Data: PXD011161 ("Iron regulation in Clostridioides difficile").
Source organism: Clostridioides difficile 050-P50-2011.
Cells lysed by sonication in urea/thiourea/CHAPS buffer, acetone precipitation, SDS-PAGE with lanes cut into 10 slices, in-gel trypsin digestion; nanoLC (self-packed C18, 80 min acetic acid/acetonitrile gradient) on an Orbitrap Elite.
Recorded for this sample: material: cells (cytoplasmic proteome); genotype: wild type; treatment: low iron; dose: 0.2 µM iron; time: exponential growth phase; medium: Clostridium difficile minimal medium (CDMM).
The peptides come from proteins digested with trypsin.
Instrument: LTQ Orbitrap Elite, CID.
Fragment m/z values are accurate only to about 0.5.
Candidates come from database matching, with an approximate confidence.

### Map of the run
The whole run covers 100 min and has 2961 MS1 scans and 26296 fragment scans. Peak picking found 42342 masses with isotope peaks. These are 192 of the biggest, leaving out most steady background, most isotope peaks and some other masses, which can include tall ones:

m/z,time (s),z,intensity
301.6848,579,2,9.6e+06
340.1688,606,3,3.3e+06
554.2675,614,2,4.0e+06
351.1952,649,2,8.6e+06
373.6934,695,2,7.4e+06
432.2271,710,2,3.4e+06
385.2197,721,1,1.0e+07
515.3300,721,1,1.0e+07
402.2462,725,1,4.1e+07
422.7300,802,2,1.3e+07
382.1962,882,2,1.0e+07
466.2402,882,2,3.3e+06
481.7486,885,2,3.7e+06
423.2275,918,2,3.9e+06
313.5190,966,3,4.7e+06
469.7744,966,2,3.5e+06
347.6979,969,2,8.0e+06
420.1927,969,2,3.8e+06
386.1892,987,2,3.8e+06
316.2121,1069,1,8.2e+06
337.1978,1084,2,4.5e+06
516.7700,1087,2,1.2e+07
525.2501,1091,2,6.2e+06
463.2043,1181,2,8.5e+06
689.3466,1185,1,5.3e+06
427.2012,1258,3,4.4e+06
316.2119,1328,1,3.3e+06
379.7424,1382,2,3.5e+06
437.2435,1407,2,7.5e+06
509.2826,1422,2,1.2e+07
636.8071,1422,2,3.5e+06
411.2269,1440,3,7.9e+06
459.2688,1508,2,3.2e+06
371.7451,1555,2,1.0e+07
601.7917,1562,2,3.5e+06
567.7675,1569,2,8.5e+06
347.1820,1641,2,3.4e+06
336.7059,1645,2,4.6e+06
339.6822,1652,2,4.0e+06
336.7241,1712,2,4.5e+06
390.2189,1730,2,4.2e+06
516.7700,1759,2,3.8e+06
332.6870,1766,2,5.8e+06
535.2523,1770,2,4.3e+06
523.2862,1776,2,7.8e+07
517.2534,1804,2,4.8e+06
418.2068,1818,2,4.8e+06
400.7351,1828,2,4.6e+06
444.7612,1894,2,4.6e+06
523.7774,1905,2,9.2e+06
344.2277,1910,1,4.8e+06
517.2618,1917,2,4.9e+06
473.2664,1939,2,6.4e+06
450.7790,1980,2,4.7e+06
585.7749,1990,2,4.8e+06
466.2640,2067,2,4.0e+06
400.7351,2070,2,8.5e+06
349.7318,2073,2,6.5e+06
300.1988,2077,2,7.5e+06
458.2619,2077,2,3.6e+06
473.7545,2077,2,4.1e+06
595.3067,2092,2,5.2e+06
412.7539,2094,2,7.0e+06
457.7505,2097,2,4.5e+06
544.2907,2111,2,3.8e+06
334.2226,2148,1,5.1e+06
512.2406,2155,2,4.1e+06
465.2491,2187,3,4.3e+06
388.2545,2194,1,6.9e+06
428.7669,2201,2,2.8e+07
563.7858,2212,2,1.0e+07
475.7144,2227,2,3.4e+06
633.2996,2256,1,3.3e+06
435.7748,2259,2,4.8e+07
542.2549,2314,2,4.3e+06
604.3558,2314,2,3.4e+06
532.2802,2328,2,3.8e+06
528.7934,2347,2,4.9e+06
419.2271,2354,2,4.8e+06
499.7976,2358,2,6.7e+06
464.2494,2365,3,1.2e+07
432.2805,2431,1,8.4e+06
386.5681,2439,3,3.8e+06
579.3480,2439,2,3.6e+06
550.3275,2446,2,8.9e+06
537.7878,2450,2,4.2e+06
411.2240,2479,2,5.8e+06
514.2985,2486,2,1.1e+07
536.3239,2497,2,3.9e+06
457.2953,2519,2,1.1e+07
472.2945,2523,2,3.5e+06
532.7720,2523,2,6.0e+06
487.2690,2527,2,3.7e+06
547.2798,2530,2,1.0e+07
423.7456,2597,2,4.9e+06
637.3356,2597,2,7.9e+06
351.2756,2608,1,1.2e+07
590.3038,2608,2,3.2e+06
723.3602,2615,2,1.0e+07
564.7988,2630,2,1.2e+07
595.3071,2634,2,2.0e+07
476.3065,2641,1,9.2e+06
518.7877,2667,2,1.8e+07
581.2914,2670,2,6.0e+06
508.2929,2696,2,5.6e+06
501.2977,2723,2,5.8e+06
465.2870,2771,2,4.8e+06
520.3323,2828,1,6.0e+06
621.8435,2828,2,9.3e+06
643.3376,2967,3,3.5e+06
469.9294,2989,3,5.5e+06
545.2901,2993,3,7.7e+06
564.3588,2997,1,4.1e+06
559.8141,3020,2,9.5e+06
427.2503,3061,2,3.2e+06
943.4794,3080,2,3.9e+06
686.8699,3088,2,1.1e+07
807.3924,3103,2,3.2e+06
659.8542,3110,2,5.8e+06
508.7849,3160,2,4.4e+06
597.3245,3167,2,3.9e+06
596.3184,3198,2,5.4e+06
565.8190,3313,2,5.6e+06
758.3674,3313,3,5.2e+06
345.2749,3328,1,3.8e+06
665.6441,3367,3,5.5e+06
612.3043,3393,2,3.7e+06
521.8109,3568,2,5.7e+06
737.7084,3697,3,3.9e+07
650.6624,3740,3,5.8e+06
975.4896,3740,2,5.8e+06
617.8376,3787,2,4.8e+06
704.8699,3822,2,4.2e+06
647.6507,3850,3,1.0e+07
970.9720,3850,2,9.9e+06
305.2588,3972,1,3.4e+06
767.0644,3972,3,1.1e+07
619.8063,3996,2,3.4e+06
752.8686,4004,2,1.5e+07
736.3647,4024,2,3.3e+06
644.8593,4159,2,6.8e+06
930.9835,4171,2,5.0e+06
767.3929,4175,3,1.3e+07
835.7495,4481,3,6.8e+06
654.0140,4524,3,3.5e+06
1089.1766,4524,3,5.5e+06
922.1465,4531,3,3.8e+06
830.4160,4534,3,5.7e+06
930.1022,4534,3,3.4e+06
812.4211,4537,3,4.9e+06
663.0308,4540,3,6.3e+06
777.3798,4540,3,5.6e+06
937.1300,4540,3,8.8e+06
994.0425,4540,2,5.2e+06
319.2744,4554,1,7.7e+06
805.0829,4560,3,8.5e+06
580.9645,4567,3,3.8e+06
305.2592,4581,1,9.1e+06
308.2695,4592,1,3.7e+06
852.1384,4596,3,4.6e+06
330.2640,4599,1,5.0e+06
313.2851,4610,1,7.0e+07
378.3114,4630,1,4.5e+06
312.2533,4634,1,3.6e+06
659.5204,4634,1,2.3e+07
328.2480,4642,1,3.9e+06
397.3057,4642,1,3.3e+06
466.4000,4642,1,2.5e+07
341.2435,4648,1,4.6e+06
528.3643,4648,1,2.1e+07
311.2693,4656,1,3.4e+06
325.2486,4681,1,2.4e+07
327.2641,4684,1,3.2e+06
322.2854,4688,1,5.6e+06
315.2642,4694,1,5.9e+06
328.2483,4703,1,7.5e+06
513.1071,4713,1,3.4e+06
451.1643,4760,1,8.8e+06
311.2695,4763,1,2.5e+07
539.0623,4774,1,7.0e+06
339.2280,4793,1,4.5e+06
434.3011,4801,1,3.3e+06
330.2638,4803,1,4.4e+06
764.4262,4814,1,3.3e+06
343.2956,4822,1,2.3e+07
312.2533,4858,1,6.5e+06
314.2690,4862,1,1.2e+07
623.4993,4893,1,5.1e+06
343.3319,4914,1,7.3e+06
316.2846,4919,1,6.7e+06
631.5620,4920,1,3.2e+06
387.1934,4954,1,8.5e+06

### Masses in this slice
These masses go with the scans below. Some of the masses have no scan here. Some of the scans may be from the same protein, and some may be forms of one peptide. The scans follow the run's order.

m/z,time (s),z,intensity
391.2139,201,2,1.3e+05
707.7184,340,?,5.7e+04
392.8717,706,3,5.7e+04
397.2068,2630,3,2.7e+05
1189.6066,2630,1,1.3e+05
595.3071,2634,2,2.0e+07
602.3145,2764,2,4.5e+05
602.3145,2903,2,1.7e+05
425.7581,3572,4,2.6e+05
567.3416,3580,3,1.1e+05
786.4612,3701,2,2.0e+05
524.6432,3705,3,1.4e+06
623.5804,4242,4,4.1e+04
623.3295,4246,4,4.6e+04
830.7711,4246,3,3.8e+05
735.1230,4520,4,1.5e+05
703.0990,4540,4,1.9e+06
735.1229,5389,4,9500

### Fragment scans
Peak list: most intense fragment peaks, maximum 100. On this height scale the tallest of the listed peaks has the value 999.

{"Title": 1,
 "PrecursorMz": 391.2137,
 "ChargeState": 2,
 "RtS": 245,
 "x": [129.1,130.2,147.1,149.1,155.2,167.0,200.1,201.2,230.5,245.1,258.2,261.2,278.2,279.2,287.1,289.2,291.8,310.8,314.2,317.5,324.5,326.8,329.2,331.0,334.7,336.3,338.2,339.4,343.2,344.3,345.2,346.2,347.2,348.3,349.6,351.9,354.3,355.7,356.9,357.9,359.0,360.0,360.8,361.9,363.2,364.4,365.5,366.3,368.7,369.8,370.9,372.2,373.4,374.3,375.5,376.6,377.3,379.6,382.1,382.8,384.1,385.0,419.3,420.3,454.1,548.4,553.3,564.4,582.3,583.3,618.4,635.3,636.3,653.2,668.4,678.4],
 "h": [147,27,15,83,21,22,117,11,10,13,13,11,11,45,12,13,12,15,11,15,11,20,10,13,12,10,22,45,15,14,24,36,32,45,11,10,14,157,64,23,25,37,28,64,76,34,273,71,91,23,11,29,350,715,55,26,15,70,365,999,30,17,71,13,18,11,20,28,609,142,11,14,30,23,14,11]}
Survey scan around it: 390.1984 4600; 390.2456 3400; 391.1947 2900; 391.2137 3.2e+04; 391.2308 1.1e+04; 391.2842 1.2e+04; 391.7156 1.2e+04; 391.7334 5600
Peak labels: 419.3 -> y4; 582.3 -> y5 +Y; 355.7 -> y6²⁺ +K; 200.1 -> b2 +AK; 363.2 -> b3 +Y; 129.1 -> y1-H2O; 346.2 -> b3-NH3; 382.1 -> prec-H2O²⁺; 583.3 -> y5+i
Putative peptide: AKYGTNK (confident)
From: Magnesium-transporting ATPase, P-type 1 (mgtA, Q180M0)

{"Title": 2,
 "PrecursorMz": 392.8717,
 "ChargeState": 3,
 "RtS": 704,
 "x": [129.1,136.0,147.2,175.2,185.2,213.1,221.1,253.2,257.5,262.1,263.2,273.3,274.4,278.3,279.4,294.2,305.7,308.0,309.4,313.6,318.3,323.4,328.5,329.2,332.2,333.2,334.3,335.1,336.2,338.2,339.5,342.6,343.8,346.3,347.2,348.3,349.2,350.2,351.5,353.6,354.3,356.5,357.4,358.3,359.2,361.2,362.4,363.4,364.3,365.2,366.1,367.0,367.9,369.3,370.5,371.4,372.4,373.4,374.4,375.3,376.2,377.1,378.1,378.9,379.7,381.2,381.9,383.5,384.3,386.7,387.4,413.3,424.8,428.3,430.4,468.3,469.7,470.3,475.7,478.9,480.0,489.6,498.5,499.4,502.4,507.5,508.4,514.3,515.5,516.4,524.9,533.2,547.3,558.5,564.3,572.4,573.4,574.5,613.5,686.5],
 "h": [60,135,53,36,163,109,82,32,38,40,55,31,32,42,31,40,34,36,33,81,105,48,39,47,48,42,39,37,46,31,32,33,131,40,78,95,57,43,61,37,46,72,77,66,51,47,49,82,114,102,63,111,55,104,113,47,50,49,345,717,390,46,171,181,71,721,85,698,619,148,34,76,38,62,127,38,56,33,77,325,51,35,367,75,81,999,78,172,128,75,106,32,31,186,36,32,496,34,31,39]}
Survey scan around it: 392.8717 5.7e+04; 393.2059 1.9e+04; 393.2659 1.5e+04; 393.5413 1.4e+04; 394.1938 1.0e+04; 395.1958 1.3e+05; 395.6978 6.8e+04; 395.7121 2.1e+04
Peak labels: 147.2 -> y1 +K; 413.3 -> y3 +HE; 514.3 -> y4 +T; 478.9 -> y8²⁺; 507.5 -> y9²⁺ +G; 221.1 -> b2 +YG; 564.3 -> b5 +TNK; 136.0 -> Y immonium
Putative peptide: YGTNKVTHEK (confident)
From: Magnesium-transporting ATPase, P-type 1 (mgtA, Q180M0)

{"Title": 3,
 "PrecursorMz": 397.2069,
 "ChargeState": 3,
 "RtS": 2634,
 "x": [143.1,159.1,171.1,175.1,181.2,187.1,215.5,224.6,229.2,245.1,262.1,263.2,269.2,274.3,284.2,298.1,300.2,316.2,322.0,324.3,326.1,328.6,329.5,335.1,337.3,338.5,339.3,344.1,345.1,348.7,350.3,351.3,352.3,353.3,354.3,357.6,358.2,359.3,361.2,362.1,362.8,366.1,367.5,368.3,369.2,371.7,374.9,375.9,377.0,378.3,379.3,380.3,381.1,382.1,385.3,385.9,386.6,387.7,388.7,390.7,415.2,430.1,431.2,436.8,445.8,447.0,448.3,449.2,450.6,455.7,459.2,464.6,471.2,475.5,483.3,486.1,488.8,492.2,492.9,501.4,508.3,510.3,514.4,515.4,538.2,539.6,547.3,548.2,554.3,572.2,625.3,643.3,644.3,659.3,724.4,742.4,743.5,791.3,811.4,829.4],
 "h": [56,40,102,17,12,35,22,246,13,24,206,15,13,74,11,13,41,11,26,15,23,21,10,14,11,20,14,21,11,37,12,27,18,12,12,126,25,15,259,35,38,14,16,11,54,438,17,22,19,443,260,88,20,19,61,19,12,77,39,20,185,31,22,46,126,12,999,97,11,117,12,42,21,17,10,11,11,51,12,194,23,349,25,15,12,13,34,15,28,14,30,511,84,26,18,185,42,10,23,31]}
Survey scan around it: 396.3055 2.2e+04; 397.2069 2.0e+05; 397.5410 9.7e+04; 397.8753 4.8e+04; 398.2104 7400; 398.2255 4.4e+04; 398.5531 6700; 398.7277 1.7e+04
Peak labels: 262.1 -> y2 +SR; 361.2 -> y3 +V; 448.3 -> y4 +S; 224.6 -> y4²⁺; 547.3 -> y5 +V; 274.3 -> y5²⁺; 445.8 -> y8²⁺ +VDE; 510.3 -> y9²⁺ +E; 171.1 -> b2 +GL; 300.2 -> b3 +E; 514.4 -> b5 +VD; 643.3 -> b6 +E; 742.4 -> b7 +V; 371.7 -> b7²⁺; 829.4 -> b8 +S; 415.2 -> b8²⁺; 508.3 -> b10²⁺ +VS; 245.1 -> y2-NH3; 501.4 -> y9-H2O²⁺; 625.3 -> b6-H2O; 811.4 -> b8-H2O; 455.7 -> b9-H2O²⁺; 143.1 -> a2; 362.1 -> y3+i; 449.2 -> y4+i; 548.2 -> y5+i; 644.3 -> b6+i; 743.5 -> b7+i
Putative peptide: GLEVDEVSVSR (confident)
From: Magnesium-transporting ATPase, P-type 1 (mgtA, Q180M0)

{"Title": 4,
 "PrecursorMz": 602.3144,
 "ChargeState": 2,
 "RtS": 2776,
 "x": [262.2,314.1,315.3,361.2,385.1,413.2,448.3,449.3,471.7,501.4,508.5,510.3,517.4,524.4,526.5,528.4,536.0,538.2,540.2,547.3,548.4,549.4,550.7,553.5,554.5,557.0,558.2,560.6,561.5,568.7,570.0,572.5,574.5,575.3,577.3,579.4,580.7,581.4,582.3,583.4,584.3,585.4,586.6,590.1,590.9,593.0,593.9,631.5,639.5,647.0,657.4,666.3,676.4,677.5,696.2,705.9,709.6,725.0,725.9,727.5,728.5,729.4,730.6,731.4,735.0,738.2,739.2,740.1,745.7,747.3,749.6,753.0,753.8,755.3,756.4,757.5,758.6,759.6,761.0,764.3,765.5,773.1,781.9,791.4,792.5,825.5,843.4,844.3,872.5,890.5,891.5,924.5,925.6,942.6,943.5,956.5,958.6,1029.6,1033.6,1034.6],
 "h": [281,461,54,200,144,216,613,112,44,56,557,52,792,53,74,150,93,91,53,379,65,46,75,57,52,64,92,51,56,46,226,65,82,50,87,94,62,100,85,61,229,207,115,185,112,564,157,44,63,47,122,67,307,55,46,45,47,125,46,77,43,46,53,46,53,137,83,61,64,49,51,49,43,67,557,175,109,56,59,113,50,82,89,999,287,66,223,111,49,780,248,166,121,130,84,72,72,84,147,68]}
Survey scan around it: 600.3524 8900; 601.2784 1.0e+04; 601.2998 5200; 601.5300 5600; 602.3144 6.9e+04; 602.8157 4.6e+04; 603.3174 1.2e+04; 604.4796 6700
Relative to scan 3, this peptide measures about 14.02 Da heavier. Recurring here: that scan's y2, y3, y4 and y5. Shifted by that mass: scan 3's b3 to 314.1, b5 to 528.4, b6 to 657.4, b7 to 756.4, b8 to 843.4.
Peak labels: 262.2 -> y2 +SR; 361.2 -> y3 +V; 448.3 -> y4 +S; 547.3 -> y5 +V; 676.4 -> y6 +E; 791.4 -> y7 +D; 890.5 -> y8 +V; 1033.6 -> y9 +E(+14.02); 517.4 -> y9²⁺; 314.1 -> b3 +GLE(+14.02); 413.2 -> b4 +V; 528.4 -> b5 +D; 657.4 -> b6 +E; 756.4 -> b7 +V; 843.4 -> b8 +S; 942.6 -> b9 +V; 1029.6 -> b10 +S; 872.5 -> y8-H2O; 510.3 -> b5-H2O; 825.5 -> b8-H2O; 924.5 -> b9-H2O; 593.0 -> prec-H2O²⁺; 449.3 -> y4+i; 548.4 -> y5+i; 677.5 -> y6+i; 757.5 -> b7+i; 792.5 -> y7+i; 844.3 -> b8+i; 891.5 -> y8+i; 925.6 -> b9-H2O+i; 943.5 -> b9+i; 1034.6 -> y9+i
Putative peptide: GLE(+14.02)VDEVSVSR (fairly confident)
From: Magnesium-transporting ATPase, P-type 1 (mgtA, Q180M0)

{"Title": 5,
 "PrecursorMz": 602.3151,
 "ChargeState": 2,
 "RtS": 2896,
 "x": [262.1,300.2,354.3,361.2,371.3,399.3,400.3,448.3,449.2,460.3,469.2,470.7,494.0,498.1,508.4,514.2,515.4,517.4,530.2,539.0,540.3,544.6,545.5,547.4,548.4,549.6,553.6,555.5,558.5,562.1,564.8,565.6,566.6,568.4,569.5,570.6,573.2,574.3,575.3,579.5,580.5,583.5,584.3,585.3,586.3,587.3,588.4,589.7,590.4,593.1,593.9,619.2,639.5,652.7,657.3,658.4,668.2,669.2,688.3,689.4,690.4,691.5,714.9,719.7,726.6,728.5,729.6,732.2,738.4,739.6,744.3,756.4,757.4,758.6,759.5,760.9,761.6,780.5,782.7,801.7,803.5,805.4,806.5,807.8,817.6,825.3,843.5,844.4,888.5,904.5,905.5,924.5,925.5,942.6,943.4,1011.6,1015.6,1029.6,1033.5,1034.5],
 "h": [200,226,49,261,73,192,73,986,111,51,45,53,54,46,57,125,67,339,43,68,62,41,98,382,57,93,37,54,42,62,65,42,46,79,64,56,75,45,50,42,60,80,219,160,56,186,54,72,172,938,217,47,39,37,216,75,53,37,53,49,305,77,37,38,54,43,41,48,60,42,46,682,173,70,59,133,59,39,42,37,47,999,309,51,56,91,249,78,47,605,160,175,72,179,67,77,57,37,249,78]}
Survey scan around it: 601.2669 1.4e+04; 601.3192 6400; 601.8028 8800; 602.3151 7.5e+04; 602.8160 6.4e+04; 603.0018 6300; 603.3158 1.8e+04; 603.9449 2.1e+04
Same precursor as scan 4, but 2 min later. A modification may sit on another residue here, which would move the fragments between the two sites. The peaks in common include that scan's b9, b10, y2, y3, y4, y5, y9 and y9²⁺.
Peak labels: 262.1 -> y2 +SR; 361.2 -> y3 +V; 448.3 -> y4 +S; 547.4 -> y5 +V; 690.4 -> y6 +E(+14.02); 805.4 -> y7 +D; 904.5 -> y8 +V; 1033.5 -> y9 +E; 517.4 -> y9²⁺; 300.2 -> b3 +GLE; 399.3 -> b4 +V; 514.2 -> b5 +D; 657.3 -> b6 +E(+14.02); 756.4 -> b7 +V; 843.5 -> b8 +S; 942.6 -> b9 +V; 1029.6 -> b10 +S; 1015.6 -> y9-H2O; 738.4 -> b7-H2O; 924.5 -> b9-H2O; 1011.6 -> b10-H2O; 371.3 -> a4; 593.1 -> prec-H2O²⁺; 400.3 -> b4+i; 449.2 -> y4+i; 548.4 -> y5+i; 658.4 -> b6+i; 691.5 -> y6+i; 757.4 -> b7+i; 806.5 -> y7+i; 844.4 -> b8+i; 905.5 -> y8+i; 925.5 -> b9-H2O+i; 943.4 -> b9+i; 1034.5 -> y9+i
Putative peptide: GLEVDE(+14.02)VSVSR (fairly confident)
From: Magnesium-transporting ATPase, P-type 1 (mgtA, Q180M0)

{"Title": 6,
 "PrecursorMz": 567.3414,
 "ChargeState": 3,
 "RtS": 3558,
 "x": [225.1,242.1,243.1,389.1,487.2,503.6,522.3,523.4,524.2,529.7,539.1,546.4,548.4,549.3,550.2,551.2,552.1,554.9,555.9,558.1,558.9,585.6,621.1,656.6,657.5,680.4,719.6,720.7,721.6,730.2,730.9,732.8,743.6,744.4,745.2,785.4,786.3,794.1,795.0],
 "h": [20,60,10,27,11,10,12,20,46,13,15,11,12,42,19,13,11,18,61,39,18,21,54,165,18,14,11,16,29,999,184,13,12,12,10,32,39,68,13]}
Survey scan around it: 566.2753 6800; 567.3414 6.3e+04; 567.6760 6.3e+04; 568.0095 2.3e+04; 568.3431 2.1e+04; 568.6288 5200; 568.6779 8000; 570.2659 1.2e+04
Peak labels: 585.6 -> y10²⁺; 621.1 -> y11²⁺ +A; 656.6 -> y12²⁺ +A; 730.2 -> y13²⁺ +F; 794.1 -> y14²⁺ +Q; 242.1 -> b2 +IQ; 389.1 -> b3 +F
Putative peptide: IQFAATNPIKEVLKK (confident)
From: Magnesium-transporting ATPase, P-type 1 (mgtA, Q180M0)

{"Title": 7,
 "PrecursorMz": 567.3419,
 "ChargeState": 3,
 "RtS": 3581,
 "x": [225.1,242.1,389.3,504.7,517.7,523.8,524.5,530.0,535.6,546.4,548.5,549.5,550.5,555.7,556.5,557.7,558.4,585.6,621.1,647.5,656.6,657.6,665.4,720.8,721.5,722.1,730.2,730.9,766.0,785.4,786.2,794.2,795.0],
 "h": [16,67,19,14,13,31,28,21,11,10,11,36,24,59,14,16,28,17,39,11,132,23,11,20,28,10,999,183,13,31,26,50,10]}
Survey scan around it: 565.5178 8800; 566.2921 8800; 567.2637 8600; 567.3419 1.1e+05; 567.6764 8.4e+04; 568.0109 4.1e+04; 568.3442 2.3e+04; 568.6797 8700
The same precursor as scan 6 and at about the same time. Shared peaks include scan 6's b2, y11²⁺, y12²⁺, y13²⁺ and y14²⁺.
Peak labels: 621.1 -> y11²⁺; 656.6 -> y12²⁺ +A; 730.2 -> y13²⁺ +F; 794.2 -> y14²⁺ +Q; 242.1 -> b2 +IQ
Putative peptide: IQFAATNPIKEVLKK (fairly confident)
From: Magnesium-transporting ATPase, P-type 1 (mgtA, Q180M0)

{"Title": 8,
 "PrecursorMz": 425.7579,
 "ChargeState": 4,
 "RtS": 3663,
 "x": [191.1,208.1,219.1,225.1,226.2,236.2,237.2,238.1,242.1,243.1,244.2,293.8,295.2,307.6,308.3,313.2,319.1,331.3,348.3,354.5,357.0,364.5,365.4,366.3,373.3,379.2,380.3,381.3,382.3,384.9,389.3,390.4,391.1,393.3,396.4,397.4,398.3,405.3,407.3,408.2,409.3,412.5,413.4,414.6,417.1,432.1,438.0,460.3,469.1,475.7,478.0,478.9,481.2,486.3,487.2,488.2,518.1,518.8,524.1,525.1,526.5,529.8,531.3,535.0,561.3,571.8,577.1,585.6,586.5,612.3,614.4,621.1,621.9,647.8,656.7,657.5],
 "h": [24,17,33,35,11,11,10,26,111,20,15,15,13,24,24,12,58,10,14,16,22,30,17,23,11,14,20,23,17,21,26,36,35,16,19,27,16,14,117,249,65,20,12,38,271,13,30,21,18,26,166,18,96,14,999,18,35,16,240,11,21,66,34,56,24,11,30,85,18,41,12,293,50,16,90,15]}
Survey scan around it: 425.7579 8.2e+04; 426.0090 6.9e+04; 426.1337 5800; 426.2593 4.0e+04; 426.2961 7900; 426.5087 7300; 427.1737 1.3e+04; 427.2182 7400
The same neutral mass as scan 6, in a different charge state, but 2 min later. Shared peaks include scan 6's b2, b3, y10²⁺ and y11²⁺.
Peak labels: 478.0 -> y8²⁺; 585.6 -> y10²⁺ +TN; 621.1 -> y11²⁺ +A; 242.1 -> b2 +IQ; 389.3 -> b3 +F; 460.3 -> b4 +A; 531.3 -> b5 +A; 487.2 -> y4 or y13³⁺; 656.7 -> y12²⁺ or b12²⁺
Putative peptide: IQFAATNPIKEVLKK (confident)
From: Magnesium-transporting ATPase, P-type 1 (mgtA, Q180M0)

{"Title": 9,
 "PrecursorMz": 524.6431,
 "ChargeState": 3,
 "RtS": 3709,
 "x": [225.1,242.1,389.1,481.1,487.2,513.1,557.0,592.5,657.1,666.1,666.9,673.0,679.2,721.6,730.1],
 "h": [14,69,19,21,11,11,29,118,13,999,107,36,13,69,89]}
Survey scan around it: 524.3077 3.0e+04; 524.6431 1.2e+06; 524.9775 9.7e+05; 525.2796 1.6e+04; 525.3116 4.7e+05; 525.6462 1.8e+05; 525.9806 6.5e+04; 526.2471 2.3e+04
Compared with scan 6, this peptide measures about 128.09 Da lighter. Recurring here: that scan's b2. Shifted by that mass, divided by the ion's charge: scan 6's y11²⁺ to 557.0 (y10²⁺ here), y12²⁺ to 592.5 (y11²⁺ here), y13²⁺ to 666.1 (y12²⁺ here), y14²⁺ to 730.1 (y13²⁺ here).
Peak labels: 557.0 -> y10²⁺; 592.5 -> y11²⁺ +A; 666.1 -> y12²⁺ +F; 730.1 -> y13²⁺ +Q; 242.1 -> b2 +IQ; 481.1 -> y13-H2O³⁺
Putative peptide: IQFAATNPIKEVLK (fairly confident)
From: Magnesium-transporting ATPase, P-type 1 (mgtA, Q180M0)

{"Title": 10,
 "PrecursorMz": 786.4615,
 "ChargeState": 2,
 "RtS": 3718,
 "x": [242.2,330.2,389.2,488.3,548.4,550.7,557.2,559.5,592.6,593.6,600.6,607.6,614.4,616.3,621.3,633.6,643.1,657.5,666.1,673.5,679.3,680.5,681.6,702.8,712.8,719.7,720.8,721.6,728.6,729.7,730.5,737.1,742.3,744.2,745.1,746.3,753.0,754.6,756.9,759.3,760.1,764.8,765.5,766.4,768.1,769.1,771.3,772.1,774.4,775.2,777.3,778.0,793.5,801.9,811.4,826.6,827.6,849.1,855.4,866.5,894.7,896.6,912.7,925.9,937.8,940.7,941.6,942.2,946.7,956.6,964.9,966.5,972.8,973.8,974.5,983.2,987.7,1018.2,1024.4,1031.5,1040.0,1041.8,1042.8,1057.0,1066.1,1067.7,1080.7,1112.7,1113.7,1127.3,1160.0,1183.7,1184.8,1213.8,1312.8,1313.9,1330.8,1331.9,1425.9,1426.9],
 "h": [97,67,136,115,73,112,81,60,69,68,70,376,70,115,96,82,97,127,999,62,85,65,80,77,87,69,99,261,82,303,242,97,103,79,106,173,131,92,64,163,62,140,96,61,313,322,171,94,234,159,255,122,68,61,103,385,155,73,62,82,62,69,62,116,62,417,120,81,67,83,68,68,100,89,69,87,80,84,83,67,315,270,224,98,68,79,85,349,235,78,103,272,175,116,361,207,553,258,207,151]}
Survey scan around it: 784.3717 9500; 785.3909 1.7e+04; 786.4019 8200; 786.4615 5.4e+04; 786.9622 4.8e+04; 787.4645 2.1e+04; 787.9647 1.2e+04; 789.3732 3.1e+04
Same neutral mass as scan 9, at another charge and at about the same time. Recurring here: scan 9's b2, y10²⁺, y11²⁺ and y12²⁺.
Peak labels: 488.3 -> y4; 616.3 -> y5 +K; 826.6 -> y7 +PI; 940.7 -> y8 +N; 1041.8 -> y9 +T; 1112.7 -> y10 +A; 557.2 -> y10²⁺; 1183.7 -> y11 +A; 592.6 -> y11²⁺; 1330.8 -> y12 +F; 666.1 -> y12²⁺; 242.2 -> b2 +IQ; 389.2 -> b3 +F; 746.3 -> b7; 956.6 -> b9 +PI; 1213.8 -> b11 +KE; 607.6 -> b11²⁺; 1312.8 -> b12 +V; 1425.9 -> b13 +L; 614.4 -> b6-H2O; 1067.7 -> b10-NH3; 729.7 -> y6 or y13²⁺; 827.6 -> y7+i; 941.6 -> y8+i; 1042.8 -> y9+i; 1113.7 -> y10+i; 1184.8 -> y11+i; 1313.9 -> b12+i; 1331.9 -> y12+i; 1426.9 -> b13+i
Putative peptide: IQFAATNPIKEVLK (confident)
From: Magnesium-transporting ATPase, P-type 1 (mgtA, Q180M0)

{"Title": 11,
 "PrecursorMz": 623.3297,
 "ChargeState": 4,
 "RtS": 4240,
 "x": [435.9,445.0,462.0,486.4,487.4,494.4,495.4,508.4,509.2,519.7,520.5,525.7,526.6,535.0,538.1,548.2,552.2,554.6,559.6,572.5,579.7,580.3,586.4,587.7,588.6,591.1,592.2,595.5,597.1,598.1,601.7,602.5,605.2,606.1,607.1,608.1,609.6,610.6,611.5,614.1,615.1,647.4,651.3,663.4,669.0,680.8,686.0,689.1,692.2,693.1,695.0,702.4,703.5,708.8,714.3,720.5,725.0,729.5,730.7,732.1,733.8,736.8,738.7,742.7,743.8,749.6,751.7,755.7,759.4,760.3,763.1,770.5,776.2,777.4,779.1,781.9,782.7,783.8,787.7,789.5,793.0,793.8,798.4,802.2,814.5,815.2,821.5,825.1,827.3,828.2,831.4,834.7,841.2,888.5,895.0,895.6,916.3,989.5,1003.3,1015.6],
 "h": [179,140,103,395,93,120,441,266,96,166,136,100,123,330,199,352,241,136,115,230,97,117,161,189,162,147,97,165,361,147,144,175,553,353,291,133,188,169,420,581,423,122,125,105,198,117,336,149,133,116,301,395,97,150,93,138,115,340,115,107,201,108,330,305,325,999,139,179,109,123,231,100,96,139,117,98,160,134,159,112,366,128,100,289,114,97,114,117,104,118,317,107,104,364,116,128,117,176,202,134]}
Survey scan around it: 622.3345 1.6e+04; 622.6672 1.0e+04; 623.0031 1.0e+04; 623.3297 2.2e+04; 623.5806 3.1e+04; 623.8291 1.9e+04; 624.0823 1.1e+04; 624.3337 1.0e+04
Peak labels: 486.4 -> y4; 702.4 -> y6 +SE; 831.4 -> y7 +E; 888.5 -> y8 +G; 989.5 -> y9 +T; 495.4 -> y9²⁺; 595.5 -> y11²⁺ +SL; 738.7 -> y14²⁺ +SQA; 1015.6 -> b9; 751.7 -> b14²⁺; 895.0 -> b17²⁺ +TGE; 1003.3 -> b19²⁺ +SE; 695.0 -> y13²⁺ or b13²⁺; 487.4 -> y4+i; 703.5 -> y6+i
Putative peptide: ILDAKDLFVSQASLTGESEPIEK (confident)
From: Magnesium-transporting ATPase, P-type 1 (mgtA, Q180M0)

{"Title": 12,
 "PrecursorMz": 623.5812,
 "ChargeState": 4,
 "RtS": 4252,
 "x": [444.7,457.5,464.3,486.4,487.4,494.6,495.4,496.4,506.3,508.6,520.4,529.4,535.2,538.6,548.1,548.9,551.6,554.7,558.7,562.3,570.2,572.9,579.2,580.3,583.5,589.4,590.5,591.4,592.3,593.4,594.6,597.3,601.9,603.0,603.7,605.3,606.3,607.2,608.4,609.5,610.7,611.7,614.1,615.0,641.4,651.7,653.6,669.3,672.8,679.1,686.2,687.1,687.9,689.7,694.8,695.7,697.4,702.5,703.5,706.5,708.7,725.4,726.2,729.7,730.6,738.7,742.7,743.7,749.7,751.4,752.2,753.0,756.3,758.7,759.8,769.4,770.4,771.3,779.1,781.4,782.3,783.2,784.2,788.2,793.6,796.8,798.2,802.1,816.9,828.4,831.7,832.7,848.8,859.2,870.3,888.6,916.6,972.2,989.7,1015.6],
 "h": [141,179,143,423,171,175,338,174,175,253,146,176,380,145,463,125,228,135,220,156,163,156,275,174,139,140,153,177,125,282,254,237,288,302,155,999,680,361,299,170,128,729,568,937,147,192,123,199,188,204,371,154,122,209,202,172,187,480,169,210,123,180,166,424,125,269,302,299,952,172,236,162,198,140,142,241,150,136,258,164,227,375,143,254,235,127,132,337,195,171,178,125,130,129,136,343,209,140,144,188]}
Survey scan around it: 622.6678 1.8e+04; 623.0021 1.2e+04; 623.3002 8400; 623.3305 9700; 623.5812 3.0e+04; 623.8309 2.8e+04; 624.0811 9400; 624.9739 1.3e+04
Peak labels: 486.4 -> y4; 702.5 -> y6 +SE; 888.6 -> y8 +GE; 989.7 -> y9 +T; 495.4 -> y9²⁺; 738.7 -> y14²⁺; 788.2 -> y15²⁺ +V; 769.4 -> b7; 916.6 -> b8 +F; 1015.6 -> b9 +V; 651.7 -> b12²⁺ +SQA; 802.1 -> b15²⁺ +SLT; 487.4 -> y4+i; 703.5 -> y6+i; 770.4 -> b7+i
Putative peptide: ILDAKDLFVSQASLTGESEPIEK selected as M+1 (confident)
From: Magnesium-transporting ATPase, P-type 1 (mgtA, Q180M0)

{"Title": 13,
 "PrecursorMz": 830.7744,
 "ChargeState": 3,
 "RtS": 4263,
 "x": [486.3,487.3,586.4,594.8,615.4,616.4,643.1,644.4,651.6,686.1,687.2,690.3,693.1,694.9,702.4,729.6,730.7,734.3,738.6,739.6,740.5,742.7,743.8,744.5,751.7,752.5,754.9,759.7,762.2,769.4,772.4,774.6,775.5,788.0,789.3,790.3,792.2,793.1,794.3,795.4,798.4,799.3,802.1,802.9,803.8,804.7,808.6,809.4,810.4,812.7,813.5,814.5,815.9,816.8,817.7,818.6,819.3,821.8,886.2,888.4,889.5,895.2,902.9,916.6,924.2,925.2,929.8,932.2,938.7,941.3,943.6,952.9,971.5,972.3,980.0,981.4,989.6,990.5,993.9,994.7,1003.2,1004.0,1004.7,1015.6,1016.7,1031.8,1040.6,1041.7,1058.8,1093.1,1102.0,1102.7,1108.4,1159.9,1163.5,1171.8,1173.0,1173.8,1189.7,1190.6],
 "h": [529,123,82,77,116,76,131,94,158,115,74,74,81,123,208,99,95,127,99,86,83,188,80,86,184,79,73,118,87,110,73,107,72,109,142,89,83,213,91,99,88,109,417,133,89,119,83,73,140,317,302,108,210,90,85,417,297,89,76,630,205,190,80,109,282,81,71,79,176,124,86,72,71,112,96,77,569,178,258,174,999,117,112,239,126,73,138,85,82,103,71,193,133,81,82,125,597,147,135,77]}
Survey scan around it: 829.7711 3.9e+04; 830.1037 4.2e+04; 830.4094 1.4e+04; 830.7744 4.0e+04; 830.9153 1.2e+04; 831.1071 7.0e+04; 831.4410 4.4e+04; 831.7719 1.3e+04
The same neutral mass as scan 11, in a different charge state and at about the same time. The peaks in common include scan 11's b14²⁺, b17²⁺, b19²⁺, y4, y6, y8, y9 and y14²⁺.
Peak labels: 486.3 -> y4; 615.4 -> y5 +E; 702.4 -> y6 +S; 888.4 -> y8 +GE; 989.6 -> y9 +T; 738.6 -> y14²⁺; 788.0 -> y15²⁺ +V; 916.6 -> b8; 1015.6 -> b9 +V; 651.6 -> b12²⁺ +SQA; 751.7 -> b14²⁺ +SL; 802.1 -> b15²⁺ +T; 895.2 -> b17²⁺ +GE; 938.7 -> b18²⁺ +S; 1003.2 -> b19²⁺ +E; 1108.4 -> b21²⁺ +PI; 1173.0 -> b22²⁺ +E; 971.5 -> y9-H2O; 694.9 -> b13²⁺ or y13²⁺; 1102.7 -> b10 or y10; 487.3 -> y4+i; 889.5 -> y8+i; 990.5 -> y9+i; 1016.7 -> b9+i
Putative peptide: ILDAKDLFVSQASLTGESEPIEK (confident)
From: Magnesium-transporting ATPase, P-type 1 (mgtA, Q180M0)

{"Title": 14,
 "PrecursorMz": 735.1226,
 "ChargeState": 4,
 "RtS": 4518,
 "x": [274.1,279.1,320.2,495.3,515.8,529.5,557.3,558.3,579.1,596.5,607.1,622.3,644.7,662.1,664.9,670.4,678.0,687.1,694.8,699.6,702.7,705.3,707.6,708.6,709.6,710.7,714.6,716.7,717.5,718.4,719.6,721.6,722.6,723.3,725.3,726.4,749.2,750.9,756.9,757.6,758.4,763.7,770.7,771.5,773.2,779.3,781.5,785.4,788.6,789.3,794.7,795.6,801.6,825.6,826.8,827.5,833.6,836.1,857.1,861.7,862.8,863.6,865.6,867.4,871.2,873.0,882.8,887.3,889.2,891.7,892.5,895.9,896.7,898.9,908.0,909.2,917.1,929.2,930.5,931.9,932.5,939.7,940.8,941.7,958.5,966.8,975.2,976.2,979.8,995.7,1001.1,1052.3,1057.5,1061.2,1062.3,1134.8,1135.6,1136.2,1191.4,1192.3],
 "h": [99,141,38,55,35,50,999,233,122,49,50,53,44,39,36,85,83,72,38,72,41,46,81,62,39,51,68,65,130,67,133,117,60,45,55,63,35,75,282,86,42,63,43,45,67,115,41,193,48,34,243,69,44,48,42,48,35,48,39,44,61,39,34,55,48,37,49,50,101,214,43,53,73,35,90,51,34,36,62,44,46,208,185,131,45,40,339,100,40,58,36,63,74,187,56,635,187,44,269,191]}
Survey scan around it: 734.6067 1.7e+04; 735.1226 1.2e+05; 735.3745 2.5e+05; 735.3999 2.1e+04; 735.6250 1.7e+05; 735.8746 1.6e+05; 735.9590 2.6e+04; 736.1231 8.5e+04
Peak labels: 274.1 -> y2 +VR; 557.3 -> y5 +PAD; 279.1 -> y5²⁺; 670.4 -> y6 +I; 891.7 -> y17²⁺; 958.5 -> b8; 1057.5 -> b9 +V; 579.1 -> b10²⁺ +V; 721.6 -> b13²⁺ +GDI; 939.7 -> b17²⁺; 975.2 -> b18²⁺ +A; 1061.2 -> b20²⁺ +GD; 1134.8 -> b21²⁺ +M(+15.99); 756.9 -> b21³⁺; 1191.4 -> b22²⁺ +I; 794.7 -> b22³⁺; 889.2 -> b25³⁺ +PAD; 558.3 -> y5+i
Putative peptide: KEIPM(+15.99)DDLVVGDIVHLSAGDM(+15.99)IPADVR (tentative); alternatively KELPM(+15.99)DDLVVGDIVHLSAGDM(+15.99)IPADVR (tentative)
Leucine and isoleucine cannot be told apart here.
From: Magnesium-transporting ATPase, P-type 1 (mgtA, Q180M0)

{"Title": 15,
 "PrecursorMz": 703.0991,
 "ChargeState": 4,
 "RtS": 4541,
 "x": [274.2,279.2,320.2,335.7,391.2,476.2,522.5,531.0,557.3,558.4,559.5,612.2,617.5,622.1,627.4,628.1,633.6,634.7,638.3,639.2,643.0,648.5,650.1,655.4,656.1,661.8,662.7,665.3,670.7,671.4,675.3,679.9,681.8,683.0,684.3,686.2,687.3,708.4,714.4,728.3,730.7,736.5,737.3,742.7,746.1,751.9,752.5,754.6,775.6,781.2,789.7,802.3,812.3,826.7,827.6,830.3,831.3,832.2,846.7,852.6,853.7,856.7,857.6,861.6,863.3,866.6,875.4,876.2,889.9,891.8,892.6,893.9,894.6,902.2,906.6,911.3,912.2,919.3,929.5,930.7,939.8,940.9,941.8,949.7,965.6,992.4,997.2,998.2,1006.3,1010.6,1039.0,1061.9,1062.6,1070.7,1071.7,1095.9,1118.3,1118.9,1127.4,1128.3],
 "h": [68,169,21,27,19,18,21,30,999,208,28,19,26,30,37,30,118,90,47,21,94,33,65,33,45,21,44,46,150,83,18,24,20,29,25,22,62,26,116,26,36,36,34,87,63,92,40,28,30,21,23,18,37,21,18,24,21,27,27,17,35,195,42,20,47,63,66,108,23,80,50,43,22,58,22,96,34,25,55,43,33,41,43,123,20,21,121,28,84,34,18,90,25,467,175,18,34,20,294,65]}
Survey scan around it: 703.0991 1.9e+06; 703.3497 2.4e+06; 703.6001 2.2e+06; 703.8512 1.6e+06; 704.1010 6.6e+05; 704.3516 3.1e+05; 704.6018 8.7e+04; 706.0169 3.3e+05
Peak labels: 274.2 -> y2 +VR; 557.3 -> y5 +PAD; 279.2 -> y5²⁺; 856.7 -> y24³⁺; 830.3 -> b7; 929.5 -> b8 +V; 911.3 -> b17²⁺; 997.2 -> b19²⁺ +GD; 1070.7 -> b20²⁺ +M(+15.99); 1127.4 -> b21²⁺ +I; 558.4 -> y5+i
Putative peptide: EIPM(+15.99)DDLVVGDIVHLSAGDM(+15.99)IPADVR (tentative); alternatively ELPM(+15.99)DDLVVGDIVHLSAGDM(+15.99)IPADVR (tentative)
Leucine and isoleucine cannot be told apart here.
From: Magnesium-transporting ATPase, P-type 1 (mgtA, Q180M0)

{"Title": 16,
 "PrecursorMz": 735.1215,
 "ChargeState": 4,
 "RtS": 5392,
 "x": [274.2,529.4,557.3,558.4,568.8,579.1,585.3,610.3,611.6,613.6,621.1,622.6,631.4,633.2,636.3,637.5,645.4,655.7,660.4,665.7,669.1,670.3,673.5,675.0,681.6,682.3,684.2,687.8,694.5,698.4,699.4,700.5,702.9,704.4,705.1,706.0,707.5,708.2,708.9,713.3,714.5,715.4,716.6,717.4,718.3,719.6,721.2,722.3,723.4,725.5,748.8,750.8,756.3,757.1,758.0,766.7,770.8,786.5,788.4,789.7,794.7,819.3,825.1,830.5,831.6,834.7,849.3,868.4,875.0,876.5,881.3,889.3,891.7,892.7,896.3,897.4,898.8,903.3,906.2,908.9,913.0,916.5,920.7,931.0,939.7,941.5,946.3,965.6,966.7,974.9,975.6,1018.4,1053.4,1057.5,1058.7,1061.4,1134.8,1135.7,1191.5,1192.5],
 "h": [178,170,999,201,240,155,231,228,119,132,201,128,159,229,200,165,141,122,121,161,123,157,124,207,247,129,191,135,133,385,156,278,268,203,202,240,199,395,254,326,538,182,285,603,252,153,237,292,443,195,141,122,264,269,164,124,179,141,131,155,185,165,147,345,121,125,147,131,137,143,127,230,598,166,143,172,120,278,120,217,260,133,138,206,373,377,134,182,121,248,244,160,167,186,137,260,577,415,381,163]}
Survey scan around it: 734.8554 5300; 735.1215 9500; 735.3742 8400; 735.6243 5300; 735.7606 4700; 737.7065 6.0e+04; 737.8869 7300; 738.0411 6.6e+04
Peak labels: 274.2 -> y2 +VR; 557.3 -> y5 +PAD; 670.3 -> y6 +I; 748.8 -> y14²⁺; 891.7 -> y17²⁺ +GDI; 698.4 -> y20³⁺ +LVV; 1057.5 -> b9; 529.4 -> b9²⁺; 896.3 -> b16²⁺; 939.7 -> b17²⁺ +S; 974.9 -> b18²⁺ +A; 1134.8 -> b21²⁺ +GDM(+15.99); 1191.5 -> b22²⁺ +I; 830.5 -> b15-H2O²⁺; 941.5 -> y18²⁺ or b8-NH3; 558.4 -> y5+i; 1058.7 -> b9+i
Putative peptide: KEIPM(+15.99)DDLVVGDIVHLSAGDM(+15.99)IPADVR (tentative); alternatively KELPM(+15.99)DDLVVGDIVHLSAGDM(+15.99)IPADVR (tentative)
Leucine and isoleucine cannot be told apart here.
From: Magnesium-transporting ATPase, P-type 1 (mgtA, Q180M0)

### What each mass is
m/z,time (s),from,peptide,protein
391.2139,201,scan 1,AKYGTNK,mgtA
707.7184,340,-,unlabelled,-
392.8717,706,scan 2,YGTNKVTHEK,mgtA
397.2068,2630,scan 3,GLEVDEVSVSR,mgtA
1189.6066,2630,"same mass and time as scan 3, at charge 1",GLEVDEVSVSR,mgtA
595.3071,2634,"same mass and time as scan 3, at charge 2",GLEVDEVSVSR,mgtA
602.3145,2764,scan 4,GLE(+14.02)VDEVSVSR,mgtA
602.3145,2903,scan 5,GLEVDE(+14.02)VSVSR,mgtA
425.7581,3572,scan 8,IQFAATNPIKEVLKK,mgtA
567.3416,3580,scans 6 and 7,IQFAATNPIKEVLKK,mgtA
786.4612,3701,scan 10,IQFAATNPIKEVLK,mgtA
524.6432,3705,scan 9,IQFAATNPIKEVLK,mgtA
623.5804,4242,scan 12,ILDAKDLFVSQASLTGESEPIEK selected as M+1,mgtA
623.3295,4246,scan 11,ILDAKDLFVSQASLTGESEPIEK,mgtA
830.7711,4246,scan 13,ILDAKDLFVSQASLTGESEPIEK,mgtA
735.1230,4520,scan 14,KEIPM(+15.99)DDLVVGDIVHLSAGDM(+15.99)IPADVR (I or L uncertain),mgtA
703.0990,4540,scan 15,EIPM(+15.99)DDLVVGDIVHLSAGDM(+15.99)IPADVR (I or L uncertain),mgtA
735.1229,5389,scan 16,KEIPM(+15.99)DDLVVGDIVHLSAGDM(+15.99)IPADVR (I or L uncertain),mgtA

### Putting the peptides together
- Scans 1, 2, 3, 4, 5, 6, 7, 8, 9, 10, 11, 12, 13, 14, 15 and 16: 8 peptides of Magnesium-transporting ATPase, P-type 1 (mgtA, Q180M0). These scans cover residues 27-41, 48-70 and 168-217 of its 921 residues.